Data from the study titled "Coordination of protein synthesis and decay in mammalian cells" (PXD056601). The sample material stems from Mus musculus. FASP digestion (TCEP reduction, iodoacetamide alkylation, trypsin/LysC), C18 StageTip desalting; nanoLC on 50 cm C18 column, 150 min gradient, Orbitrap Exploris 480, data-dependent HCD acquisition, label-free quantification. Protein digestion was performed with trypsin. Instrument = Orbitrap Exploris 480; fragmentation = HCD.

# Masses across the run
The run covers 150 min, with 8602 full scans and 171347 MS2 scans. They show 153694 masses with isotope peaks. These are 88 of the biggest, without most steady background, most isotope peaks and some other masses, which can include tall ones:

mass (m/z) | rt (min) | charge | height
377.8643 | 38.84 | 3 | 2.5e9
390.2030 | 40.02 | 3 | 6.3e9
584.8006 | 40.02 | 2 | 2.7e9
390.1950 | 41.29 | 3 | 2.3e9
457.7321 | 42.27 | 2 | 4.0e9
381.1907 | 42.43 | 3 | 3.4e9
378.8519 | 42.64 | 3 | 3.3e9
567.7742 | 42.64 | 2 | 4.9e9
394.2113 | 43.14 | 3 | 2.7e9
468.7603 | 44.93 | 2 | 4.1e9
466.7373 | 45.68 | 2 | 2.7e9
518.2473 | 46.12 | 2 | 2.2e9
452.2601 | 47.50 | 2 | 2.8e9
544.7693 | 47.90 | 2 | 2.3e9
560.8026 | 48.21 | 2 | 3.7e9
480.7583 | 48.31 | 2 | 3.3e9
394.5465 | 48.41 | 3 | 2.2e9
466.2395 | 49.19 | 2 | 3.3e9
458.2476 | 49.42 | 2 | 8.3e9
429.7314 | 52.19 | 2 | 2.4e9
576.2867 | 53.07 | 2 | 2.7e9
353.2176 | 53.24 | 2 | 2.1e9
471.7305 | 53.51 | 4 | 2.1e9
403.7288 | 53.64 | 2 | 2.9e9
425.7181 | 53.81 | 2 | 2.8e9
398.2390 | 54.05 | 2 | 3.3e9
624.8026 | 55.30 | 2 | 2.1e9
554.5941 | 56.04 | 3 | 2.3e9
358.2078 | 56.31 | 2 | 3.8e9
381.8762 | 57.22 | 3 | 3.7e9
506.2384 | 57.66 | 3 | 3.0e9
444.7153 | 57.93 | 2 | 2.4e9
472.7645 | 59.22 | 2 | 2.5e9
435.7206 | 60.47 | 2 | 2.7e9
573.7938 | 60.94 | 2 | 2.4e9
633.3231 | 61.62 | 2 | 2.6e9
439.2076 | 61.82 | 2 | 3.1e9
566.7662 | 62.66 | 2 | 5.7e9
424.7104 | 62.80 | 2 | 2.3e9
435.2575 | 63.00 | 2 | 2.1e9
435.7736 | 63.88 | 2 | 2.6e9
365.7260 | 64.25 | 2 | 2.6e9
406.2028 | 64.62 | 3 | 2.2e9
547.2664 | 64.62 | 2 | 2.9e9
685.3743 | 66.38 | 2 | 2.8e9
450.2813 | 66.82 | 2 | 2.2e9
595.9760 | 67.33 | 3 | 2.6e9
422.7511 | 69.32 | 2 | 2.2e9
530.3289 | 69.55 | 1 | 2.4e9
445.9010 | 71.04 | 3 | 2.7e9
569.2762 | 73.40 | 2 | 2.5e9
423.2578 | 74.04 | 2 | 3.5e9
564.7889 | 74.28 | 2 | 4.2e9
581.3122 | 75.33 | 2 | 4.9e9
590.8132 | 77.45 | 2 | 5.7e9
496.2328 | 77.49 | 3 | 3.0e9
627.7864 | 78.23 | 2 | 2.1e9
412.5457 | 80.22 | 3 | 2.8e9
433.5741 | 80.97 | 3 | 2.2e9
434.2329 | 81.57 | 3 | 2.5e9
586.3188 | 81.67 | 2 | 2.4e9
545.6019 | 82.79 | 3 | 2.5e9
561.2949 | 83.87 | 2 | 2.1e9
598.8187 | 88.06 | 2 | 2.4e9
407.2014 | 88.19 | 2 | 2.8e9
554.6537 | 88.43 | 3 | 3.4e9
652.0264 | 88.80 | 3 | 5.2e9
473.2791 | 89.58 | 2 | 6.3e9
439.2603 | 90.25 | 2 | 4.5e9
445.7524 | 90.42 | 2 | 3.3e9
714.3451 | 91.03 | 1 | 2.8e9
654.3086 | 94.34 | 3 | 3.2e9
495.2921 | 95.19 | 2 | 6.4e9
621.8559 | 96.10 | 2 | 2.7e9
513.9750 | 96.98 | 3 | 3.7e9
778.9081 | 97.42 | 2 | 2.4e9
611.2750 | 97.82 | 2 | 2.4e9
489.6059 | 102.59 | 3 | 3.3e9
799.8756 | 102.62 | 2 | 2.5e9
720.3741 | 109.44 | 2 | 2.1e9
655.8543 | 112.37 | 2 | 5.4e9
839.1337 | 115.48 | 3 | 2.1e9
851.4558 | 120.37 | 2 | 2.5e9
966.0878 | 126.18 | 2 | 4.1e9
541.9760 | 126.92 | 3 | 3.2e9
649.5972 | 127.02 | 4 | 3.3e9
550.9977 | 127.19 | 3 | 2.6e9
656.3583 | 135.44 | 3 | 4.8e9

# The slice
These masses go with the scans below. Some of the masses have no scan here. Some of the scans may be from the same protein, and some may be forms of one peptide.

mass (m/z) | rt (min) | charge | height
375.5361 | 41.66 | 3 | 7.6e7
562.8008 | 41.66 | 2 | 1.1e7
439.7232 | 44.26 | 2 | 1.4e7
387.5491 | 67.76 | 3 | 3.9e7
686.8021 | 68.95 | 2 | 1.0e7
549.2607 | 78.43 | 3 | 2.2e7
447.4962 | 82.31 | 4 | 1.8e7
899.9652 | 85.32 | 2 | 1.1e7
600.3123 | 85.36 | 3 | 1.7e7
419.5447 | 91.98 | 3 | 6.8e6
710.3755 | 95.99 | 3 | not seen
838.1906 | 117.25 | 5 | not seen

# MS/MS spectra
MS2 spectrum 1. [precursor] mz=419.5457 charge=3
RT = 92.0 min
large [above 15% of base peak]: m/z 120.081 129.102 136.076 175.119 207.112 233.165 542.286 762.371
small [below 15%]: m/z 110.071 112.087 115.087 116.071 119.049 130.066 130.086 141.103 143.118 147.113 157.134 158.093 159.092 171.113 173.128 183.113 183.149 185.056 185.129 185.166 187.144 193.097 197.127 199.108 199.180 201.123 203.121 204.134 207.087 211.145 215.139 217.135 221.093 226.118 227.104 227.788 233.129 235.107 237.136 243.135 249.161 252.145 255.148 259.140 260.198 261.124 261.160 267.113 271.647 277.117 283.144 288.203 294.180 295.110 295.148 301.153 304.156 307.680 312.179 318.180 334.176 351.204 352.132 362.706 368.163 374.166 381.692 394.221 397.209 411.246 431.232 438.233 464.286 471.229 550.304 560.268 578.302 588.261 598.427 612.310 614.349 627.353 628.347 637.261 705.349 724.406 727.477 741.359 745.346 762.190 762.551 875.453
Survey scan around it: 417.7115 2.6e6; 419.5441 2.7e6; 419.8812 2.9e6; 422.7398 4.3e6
Possible sequences:
* AYFLGYMVHR (confidence 99%)
Source protein: DNA-directed RNA polymerase II subunit RPB2 (Polr2b, Q8CFI7)
Labelled peaks:
110.071  imm. H
112.087  imm. R-NH3
120.081  imm. F
136.076  imm. Y
143.118  internal-LG-CO
158.093  y1-NH3
171.113  internal-LG
175.119  y1
193.097  internal-GY-CO
207.112  a2
221.093  internal-GY
233.165  internal-FL-CO
235.107  b2
237.136  internal-VH
261.160  internal-FL
271.647  y4(2+)
295.110  internal-YM
295.148  y2-NH3
312.179  y2
318.180  internal-FLG
334.176  internal-LGY
352.132  internal-GYM
381.692  y6(2+)
394.221  y3-NH3
411.246  y3
438.233  y7(2+)
542.286  y4
705.349  y5
745.346  y6-NH3
762.371  y6
875.453  y7

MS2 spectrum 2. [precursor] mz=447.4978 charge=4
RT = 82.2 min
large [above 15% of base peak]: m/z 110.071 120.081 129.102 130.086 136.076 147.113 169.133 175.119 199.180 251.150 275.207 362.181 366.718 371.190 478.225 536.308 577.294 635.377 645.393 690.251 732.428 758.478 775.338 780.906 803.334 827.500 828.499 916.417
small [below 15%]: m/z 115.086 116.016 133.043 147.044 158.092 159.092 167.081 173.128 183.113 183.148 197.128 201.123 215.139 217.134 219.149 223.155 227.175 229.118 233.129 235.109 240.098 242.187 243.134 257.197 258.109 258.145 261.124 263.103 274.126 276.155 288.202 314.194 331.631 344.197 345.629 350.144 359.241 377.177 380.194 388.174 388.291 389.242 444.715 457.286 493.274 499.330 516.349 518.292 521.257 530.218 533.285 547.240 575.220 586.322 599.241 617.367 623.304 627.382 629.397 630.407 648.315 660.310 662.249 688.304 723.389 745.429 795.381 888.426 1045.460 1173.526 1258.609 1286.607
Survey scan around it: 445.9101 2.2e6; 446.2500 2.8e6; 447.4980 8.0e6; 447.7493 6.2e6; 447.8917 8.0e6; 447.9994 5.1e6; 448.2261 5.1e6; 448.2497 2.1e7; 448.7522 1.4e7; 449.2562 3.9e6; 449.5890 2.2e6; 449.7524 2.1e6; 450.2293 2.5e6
Possible sequences:
* LIDEREC(cam)LLEQIKK (confidence 99%)
Source protein: Isoform 2 of Leucine-rich repeat flightless-interacting protein 1 (Lrrfip1, Q3UZ39-2) (or a close relative)
Labelled peaks:
129.102  y1-H2O
130.086  y1-NH3
133.043  imm. C(cam)
147.113  y1
199.180  a2
227.175  b2
257.197  y2-H2O
275.207  y2
314.194  y5-H2O(2+)
371.190  internal-LEQ
388.291  y3
516.349  y4
530.218  internal-DERE
575.220  internal-EREC(cam)
627.382  y5-H2O
645.393  y5
723.389  y11(2+)
758.478  y6
780.906  y12(2+)
888.426  a7
916.417  b7
Another precursor seems to contribute: HLEINPDHPIVETLR, charge 4, m/z 446.49; its peaks: y1 175.119, b2 251.150, y2 288.202, b3 380.194, b4 493.274, y4 518.292, y7 827.500

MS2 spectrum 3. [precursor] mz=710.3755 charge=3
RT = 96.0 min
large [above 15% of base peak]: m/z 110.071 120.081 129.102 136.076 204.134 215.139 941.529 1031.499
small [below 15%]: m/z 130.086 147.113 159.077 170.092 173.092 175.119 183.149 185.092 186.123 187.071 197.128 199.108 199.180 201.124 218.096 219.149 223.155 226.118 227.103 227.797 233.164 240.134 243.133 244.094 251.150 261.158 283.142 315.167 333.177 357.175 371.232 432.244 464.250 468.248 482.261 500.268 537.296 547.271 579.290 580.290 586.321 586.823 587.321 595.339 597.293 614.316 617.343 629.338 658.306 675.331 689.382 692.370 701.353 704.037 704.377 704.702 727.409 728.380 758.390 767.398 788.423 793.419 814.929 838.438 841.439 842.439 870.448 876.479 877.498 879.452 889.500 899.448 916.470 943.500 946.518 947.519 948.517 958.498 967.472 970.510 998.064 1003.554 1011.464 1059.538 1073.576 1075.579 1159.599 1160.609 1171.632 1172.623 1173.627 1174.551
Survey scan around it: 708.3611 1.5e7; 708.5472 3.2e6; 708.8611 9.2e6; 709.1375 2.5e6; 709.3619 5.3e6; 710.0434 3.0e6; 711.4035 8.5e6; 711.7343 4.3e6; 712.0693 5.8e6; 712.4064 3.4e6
Possible sequences:
* EIKELNELKDQIQDVEGK via the M+1 peak (confidence 99%)
Source protein: Isoform 2 of Leucine-rich repeat flightless-interacting protein 1 (Lrrfip1, Q3UZ39-2) (or a close relative)
Labelled peaks:
129.102  y1-H2O
130.086  y1-NH3
147.113  y1
186.123  y2-H2O
204.134  y2
215.139  a2
243.133  b2
315.167  y3-H2O
333.177  y3
357.175  internal-ELN
371.232  b3
432.244  y4
482.261  b4-H2O
500.268  b4
547.271  y5
595.339  b5-H2O
629.338  y16(3+)
658.306  y6-NH3
675.331  y6
692.370  y12-H2O(2+)
701.353  y12(2+)
704.037  parent-H2O(3+)
704.377  parent-NH3(3+)
727.409  b6
758.390  y13(2+)
788.423  y7
814.929  y14(2+)
838.438  b7-H2O
870.448  y15-H2O(2+)
879.452  y15(2+)
899.448  y8-NH3
916.470  y8
943.500  y16(2+)
1031.499  y9
1159.599  y10
1160.609  y10 iso1

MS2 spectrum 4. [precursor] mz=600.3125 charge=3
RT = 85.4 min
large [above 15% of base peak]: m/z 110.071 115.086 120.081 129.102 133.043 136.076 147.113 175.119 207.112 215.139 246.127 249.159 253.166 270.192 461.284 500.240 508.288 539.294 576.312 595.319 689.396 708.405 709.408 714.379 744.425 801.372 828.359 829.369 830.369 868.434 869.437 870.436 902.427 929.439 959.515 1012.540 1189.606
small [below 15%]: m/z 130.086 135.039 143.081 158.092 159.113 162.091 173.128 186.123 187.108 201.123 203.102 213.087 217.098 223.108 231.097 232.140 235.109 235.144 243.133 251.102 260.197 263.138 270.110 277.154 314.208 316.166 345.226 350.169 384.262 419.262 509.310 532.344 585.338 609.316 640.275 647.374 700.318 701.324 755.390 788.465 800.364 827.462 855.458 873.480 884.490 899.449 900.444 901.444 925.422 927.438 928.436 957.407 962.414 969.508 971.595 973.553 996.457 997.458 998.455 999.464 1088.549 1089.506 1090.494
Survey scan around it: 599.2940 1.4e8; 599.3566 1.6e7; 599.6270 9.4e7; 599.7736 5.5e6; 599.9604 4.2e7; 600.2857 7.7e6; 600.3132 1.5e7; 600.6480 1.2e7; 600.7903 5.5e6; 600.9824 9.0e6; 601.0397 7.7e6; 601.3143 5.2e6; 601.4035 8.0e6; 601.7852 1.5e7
Possible sequences:
* FSVYITESQPDLSGKK (confidence 99%)
Source protein: Translation initiation factor eIF2B subunit alpha (Eif2b1, Q99LC8)
Labelled peaks:
120.081  imm. F
129.102  y1-H2O
130.086  y1-NH3
136.076  imm. Y
147.113  y1
207.112  a2
217.098  b2-H2O
235.109  b2
316.166  b3-H2O
350.169  internal-SVY
419.262  y4
532.344  y5
647.374  y6
744.425  y7
855.458  y8-NH3
899.449  a8
927.438  b8
959.515  y9
1088.549  y10
1189.606  y11

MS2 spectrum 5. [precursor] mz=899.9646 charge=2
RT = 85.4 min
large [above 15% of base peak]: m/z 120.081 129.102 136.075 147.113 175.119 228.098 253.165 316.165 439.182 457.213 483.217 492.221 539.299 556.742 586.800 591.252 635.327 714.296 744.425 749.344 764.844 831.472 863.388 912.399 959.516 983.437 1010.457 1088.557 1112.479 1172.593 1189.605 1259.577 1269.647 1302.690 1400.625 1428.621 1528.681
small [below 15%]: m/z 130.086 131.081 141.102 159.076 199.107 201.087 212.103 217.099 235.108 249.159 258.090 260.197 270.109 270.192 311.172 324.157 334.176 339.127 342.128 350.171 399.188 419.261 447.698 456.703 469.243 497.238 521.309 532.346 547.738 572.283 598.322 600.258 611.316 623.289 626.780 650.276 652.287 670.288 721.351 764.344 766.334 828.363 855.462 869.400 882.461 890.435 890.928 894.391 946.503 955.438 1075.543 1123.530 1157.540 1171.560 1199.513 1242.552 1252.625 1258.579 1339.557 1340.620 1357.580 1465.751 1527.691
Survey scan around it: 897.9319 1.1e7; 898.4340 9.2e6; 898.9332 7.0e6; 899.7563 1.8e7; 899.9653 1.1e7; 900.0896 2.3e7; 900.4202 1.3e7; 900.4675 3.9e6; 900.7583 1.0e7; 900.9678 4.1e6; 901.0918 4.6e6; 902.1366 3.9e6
Same neutral mass as scan 4, in a different charge state and at about the same time. Recurring here: scan 4's b2, y1, y4, y5, y7, y9, y10 and y11.
Possible sequences:
* FSVYITESQPDLSGKK (confidence 99%)
Source protein: Translation initiation factor eIF2B subunit alpha (Eif2b1, Q99LC8)
Labelled peaks:
120.081  imm. F
129.102  y1-H2O
130.086  y1-NH3
136.075  imm. Y
147.113  y1
217.099  b2-H2O
235.108  b2
316.165  b3-H2O
334.176  b3
350.171  internal-SVY
419.261  y4
469.243  a4
497.238  b4
532.346  y5
598.322  internal-PDLSGK
744.425  y7
855.462  y8-NH3
959.516  y9
1088.557  y10
1189.605  y11
1302.690  y12
1465.751  y13
Another precursor seems to contribute: AGDGRPC(cam)PTAESASAPPEDPNVNFLK, charge 3, m/z 899.76; its peaks: y2 260.197, b5 457.213, y4 521.309, b7 714.296, y7 831.472, b9 912.399, y8 946.503, b10 983.437, y9 1075.543, b11 1112.479, y10 1172.593, b12 1199.513, y11 1269.647, b14 1357.580, b15 1428.621

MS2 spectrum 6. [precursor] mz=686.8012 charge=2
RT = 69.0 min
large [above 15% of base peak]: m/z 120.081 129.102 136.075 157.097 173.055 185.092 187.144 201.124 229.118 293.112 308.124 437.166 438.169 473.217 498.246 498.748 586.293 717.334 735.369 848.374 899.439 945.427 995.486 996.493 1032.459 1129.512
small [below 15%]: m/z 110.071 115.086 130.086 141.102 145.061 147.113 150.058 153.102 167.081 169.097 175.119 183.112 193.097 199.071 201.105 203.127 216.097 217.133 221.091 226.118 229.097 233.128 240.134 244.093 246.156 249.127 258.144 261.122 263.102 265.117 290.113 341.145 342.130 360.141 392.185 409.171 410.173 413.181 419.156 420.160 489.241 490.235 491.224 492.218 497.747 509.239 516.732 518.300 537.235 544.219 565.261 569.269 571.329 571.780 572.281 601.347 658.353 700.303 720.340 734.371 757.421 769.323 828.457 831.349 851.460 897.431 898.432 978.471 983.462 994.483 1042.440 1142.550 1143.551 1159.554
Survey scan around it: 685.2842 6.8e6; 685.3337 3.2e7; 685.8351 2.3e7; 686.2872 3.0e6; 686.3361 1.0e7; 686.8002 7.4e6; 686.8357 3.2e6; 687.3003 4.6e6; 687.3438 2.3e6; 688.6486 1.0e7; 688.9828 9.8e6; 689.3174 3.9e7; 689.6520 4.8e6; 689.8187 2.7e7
Possible sequences:
* DGAPSPMMPNEAR (confidence 99%)
Source protein: DNA-directed RNA polymerase II subunit RPB2 (Polr2b, Q8CFI7)
Labelled peaks:
145.061  a2
173.055  b2
175.119  y1
216.097  a3
226.118  internal-GAP
244.093  b3
246.156  y2
341.145  b4
360.141  internal-PMM
413.181  internal-PSPM
473.217  y8(2+)
489.241  y4
516.732  y9(2+)
565.261  y10(2+)
569.269  y5-NH3
586.293  y5
700.303  y6-NH3
717.334  y6
831.349  y7-NH3
848.374  y7
945.427  y8
1032.459  y9
1129.512  y10

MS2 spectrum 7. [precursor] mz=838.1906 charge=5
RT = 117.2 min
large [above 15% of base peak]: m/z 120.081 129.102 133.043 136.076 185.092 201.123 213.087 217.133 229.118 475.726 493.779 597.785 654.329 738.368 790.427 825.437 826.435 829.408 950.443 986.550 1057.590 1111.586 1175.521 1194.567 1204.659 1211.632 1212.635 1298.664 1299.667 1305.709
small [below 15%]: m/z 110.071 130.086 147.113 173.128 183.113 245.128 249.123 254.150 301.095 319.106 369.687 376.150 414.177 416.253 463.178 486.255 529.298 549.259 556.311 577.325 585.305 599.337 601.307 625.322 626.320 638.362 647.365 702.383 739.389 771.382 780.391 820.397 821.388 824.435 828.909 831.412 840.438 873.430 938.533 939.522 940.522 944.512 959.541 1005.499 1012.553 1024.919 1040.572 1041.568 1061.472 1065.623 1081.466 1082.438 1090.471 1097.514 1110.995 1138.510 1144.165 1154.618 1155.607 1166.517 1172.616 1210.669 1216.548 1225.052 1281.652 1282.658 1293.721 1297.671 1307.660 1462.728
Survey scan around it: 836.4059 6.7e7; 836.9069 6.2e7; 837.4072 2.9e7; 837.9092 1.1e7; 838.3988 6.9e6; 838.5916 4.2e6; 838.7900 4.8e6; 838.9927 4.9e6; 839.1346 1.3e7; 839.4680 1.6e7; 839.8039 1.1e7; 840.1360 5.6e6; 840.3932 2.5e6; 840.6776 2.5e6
Possible sequences:
* EVAYC(cam)STYTHC(cam)EIHPSMILGVC(cam)ASIIPFPDHNQSPR (confidence 90%)
Source protein: DNA-directed RNA polymerase II subunit RPB2 (Polr2b, Q8CFI7)
Labelled peaks:
110.071  imm. H
120.081  imm. F
133.043  imm. C(cam)
136.076  imm. Y
201.123  a2
229.118  b2
301.095  internal-C(cam)AS-H2O
319.106  internal-C(cam)AS
369.687  y6(2+)
475.726  y8(2+)
549.259  y9(2+)
597.785  y10(2+)
601.307  y5
654.329  y11(2+)
738.368  y6
780.391  y21(3+)
950.443  y8
1024.919  b17-H2O(2+)
1081.466  b18-H2O(2+)
1090.471  b18(2+)
1097.514  y9
1166.517  b20-H2O(2+)
1175.521  b20(2+)
1194.567  y10
1225.052  b21(2+)
1307.660  y11
Another precursor seems to contribute: VETGVLKPGMVVTFAPVNVTTEVK, charge 3, m/z 839.13; its peaks: y1 147.113, b5 486.255, b6 599.337, y7 790.427, y9 986.550, b10 1012.553, y10 1057.590, y11 1204.659, y12 1305.709

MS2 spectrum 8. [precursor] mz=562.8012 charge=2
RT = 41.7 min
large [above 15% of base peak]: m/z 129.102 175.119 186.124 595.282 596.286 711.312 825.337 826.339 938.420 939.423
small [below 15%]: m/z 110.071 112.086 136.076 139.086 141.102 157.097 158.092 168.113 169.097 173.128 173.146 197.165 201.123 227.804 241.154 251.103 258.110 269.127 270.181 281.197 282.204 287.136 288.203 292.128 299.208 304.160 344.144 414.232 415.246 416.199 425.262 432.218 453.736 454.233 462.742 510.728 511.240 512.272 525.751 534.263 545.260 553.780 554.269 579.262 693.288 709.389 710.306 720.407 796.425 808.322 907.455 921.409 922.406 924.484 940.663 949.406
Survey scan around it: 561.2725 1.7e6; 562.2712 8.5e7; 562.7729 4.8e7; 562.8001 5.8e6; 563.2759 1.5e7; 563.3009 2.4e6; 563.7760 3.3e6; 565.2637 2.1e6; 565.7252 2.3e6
Possible sequences:
* TVQSFHHLR (confidence 90%)
Source protein: Sterol-4-alpha-carboxylate 3-dehydrogenase, decarboxylating (Nsdhl, Q9R1J0)
Labelled peaks:
110.071  imm. H
112.086  imm. R-NH3
158.092  y1-NH3
173.128  a2
175.119  y1
201.123  b2
288.203  y2
425.262  y3
453.736  y7-H2O(2+)
454.233  y7-NH3(2+)
462.742  y7(2+)
709.389  y5
796.425  y6
907.455  y7-NH3
924.484  y7
Another precursor seems to contribute: GKLDDYQER, charge 2, m/z 562.27; its peaks: b2 186.124, b3 299.208, y2 304.160, b4 414.232, y3 432.218, y4 595.282, y5 710.306, y6 825.337, y7 938.420

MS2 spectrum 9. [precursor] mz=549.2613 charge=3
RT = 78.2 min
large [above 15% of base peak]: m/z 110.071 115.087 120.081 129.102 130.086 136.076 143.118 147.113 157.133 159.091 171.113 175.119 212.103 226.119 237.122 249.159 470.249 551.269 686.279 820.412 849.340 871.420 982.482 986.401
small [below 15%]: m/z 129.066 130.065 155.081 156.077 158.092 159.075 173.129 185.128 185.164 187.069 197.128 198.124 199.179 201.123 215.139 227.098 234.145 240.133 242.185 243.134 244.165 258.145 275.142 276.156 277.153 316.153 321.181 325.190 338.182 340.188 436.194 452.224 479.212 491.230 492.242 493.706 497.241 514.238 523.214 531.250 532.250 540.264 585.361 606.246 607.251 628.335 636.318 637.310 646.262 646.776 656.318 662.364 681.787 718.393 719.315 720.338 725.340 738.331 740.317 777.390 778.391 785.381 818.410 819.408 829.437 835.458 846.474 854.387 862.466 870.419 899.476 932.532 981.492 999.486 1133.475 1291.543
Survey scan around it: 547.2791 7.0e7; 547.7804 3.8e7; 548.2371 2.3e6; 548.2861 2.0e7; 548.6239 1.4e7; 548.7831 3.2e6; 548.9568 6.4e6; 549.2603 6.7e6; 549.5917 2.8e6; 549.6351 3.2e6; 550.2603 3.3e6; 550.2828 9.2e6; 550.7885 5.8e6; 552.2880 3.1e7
Possible sequences:
* VALAGTFHYYSC(cam)EK (confidence 99%)
Source protein: Sterol-4-alpha-carboxylate 3-dehydrogenase, decarboxylating (Nsdhl, Q9R1J0)
Labelled peaks:
110.071  imm. H
120.081  imm. F
129.102  y1-H2O
130.086  y1-NH3
136.076  imm. Y
143.118  a2
147.113  y1
171.113  b2
258.145  y2-H2O
276.156  y2
436.194  y3
493.706  y7(2+)
523.214  y4
646.262  y10(2+)
681.787  y11(2+)
686.279  y5
738.331  y12(2+)
849.340  y6
986.401  y7
1133.475  y8
1291.543  y10

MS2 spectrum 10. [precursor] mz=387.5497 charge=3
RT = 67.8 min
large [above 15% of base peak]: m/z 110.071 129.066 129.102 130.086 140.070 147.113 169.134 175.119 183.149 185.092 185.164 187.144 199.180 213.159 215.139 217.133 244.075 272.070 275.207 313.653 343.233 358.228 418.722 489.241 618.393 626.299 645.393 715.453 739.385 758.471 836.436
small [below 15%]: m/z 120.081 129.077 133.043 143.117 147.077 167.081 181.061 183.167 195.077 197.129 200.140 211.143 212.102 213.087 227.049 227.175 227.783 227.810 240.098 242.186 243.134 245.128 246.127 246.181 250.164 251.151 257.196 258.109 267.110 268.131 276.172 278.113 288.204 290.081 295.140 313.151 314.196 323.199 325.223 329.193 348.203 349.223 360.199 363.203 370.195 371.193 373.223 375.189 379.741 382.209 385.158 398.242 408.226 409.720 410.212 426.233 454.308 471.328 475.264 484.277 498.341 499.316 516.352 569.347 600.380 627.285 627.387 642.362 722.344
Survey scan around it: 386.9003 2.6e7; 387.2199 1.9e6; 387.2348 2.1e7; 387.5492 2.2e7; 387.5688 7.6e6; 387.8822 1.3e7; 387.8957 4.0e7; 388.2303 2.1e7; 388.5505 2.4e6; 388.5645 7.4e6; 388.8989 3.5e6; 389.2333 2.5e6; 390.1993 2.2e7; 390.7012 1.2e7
Against scan 2, this peptide measures about 626.33 Da lighter. Recurring here: scan 2's y1, y2, y4, y5 and y6. Shifted by that mass: that scan's b7 to 290.081 (b2 here).
Possible sequences:
* EC(cam)LLEQIKK (confidence 99%)
Source protein: Isoform 2 of Leucine-rich repeat flightless-interacting protein 1 (Lrrfip1, Q3UZ39-2) (or a close relative)
Labelled peaks:
129.102  y1-H2O
130.086  y1-NH3
133.043  imm. C(cam)
147.113  y1
250.164  y4-NH3(2+)
257.196  y2-H2O
272.070  b2-H2O
275.207  y2
290.081  b2
314.196  y5-H2O(2+)
323.199  y5(2+)
379.741  y6(2+)
385.158  b3-H2O
498.341  y4-H2O
516.352  y4
627.285  b5-H2O
627.387  y5-H2O
645.393  y5
758.471  y6
Another precursor seems to contribute: VLIPIHEANR, charge 3, m/z 387.89; its peaks: y1 175.119, b2 213.159, y3 360.199, y4 489.241, y5 626.299, y6 739.385, y7 836.436

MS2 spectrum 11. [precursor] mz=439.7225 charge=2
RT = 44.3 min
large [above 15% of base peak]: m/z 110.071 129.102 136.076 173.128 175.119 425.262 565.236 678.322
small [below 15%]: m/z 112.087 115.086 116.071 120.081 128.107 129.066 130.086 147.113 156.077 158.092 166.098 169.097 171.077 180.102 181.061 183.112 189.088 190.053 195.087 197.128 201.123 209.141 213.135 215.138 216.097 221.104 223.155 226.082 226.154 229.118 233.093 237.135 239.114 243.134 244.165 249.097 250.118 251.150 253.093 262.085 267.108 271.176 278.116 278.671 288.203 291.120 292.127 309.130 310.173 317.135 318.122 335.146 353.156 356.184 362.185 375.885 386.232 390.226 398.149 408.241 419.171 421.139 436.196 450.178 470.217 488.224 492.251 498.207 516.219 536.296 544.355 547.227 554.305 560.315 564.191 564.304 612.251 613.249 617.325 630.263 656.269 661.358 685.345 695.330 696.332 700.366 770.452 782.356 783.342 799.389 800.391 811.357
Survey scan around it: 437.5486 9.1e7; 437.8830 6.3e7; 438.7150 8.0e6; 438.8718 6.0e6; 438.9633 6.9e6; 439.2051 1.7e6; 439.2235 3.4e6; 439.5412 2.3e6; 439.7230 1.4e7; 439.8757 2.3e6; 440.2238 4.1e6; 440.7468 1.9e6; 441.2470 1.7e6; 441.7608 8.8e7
Possible sequences:
* TVIETC(cam)R (confidence 99%)
Source protein: Sterol-4-alpha-carboxylate 3-dehydrogenase, decarboxylating (Nsdhl, Q9R1J0)
Labelled peaks:
112.087  imm. R-NH3
158.092  y1-NH3
173.128  a2
175.119  y1
183.112  b2-H2O
201.123  b2
318.122  y2-NH3
335.146  y2
419.171  y3-NH3
436.196  y3
547.227  y4-H2O
565.236  y4
678.322  y5
Another precursor seems to contribute: HTNYNMEHIR, charge 3, m/z 438.87; its peaks: b2 239.114, y2 288.203, b3 353.156, y3 425.262, b4 516.219, y4 554.305, b5 630.263, y5 685.345, y6 799.389

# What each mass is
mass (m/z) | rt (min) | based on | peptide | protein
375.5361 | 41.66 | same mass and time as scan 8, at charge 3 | TVQSFHHLR | Nsdhl
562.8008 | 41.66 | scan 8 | TVQSFHHLR | Nsdhl
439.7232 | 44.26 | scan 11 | TVIETC(cam)R | Nsdhl
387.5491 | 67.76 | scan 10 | EC(cam)LLEQIKK | Lrrfip1 (or a close relative)
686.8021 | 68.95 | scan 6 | DGAPSPMMPNEAR | Polr2b
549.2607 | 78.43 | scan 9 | VALAGTFHYYSC(cam)EK | Nsdhl
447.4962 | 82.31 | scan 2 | LIDEREC(cam)LLEQIKK | Lrrfip1 (or a close relative)
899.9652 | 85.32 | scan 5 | FSVYITESQPDLSGKK | Eif2b1
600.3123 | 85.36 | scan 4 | FSVYITESQPDLSGKK | Eif2b1
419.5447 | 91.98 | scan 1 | AYFLGYMVHR | Polr2b
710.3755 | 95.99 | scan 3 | EIKELNELKDQIQDVEGK via the M+1 peak | Lrrfip1 (or a close relative)
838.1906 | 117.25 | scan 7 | EVAYC(cam)STYTHC(cam)EIHPSMILGVC(cam)ASIIPFPDHNQSPR | Polr2b

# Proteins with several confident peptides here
- Scans 1, 6 and 7: 3 peptides of DNA-directed RNA polymerase II subunit RPB2 (Polr2b, Q8CFI7). These scans cover residues 102-114, 362-371 and 686-721 of its 1174 residues.
- Scans 2, 3 and 10: 3 peptides of Isoform 2 of Leucine-rich repeat flightless-interacting protein 1 (Lrrfip1, Q3UZ39-2). These scans cover residues 251-268 and 481-494 of its 628 residues. Each could also come from a close relative.
- Scans 8, 9 and 11: 3 peptides of Sterol-4-alpha-carboxylate 3-dehydrogenase, decarboxylating (Nsdhl, Q9R1J0). These scans cover residues 116-122, 318-331 and 351-359 of its 362 residues.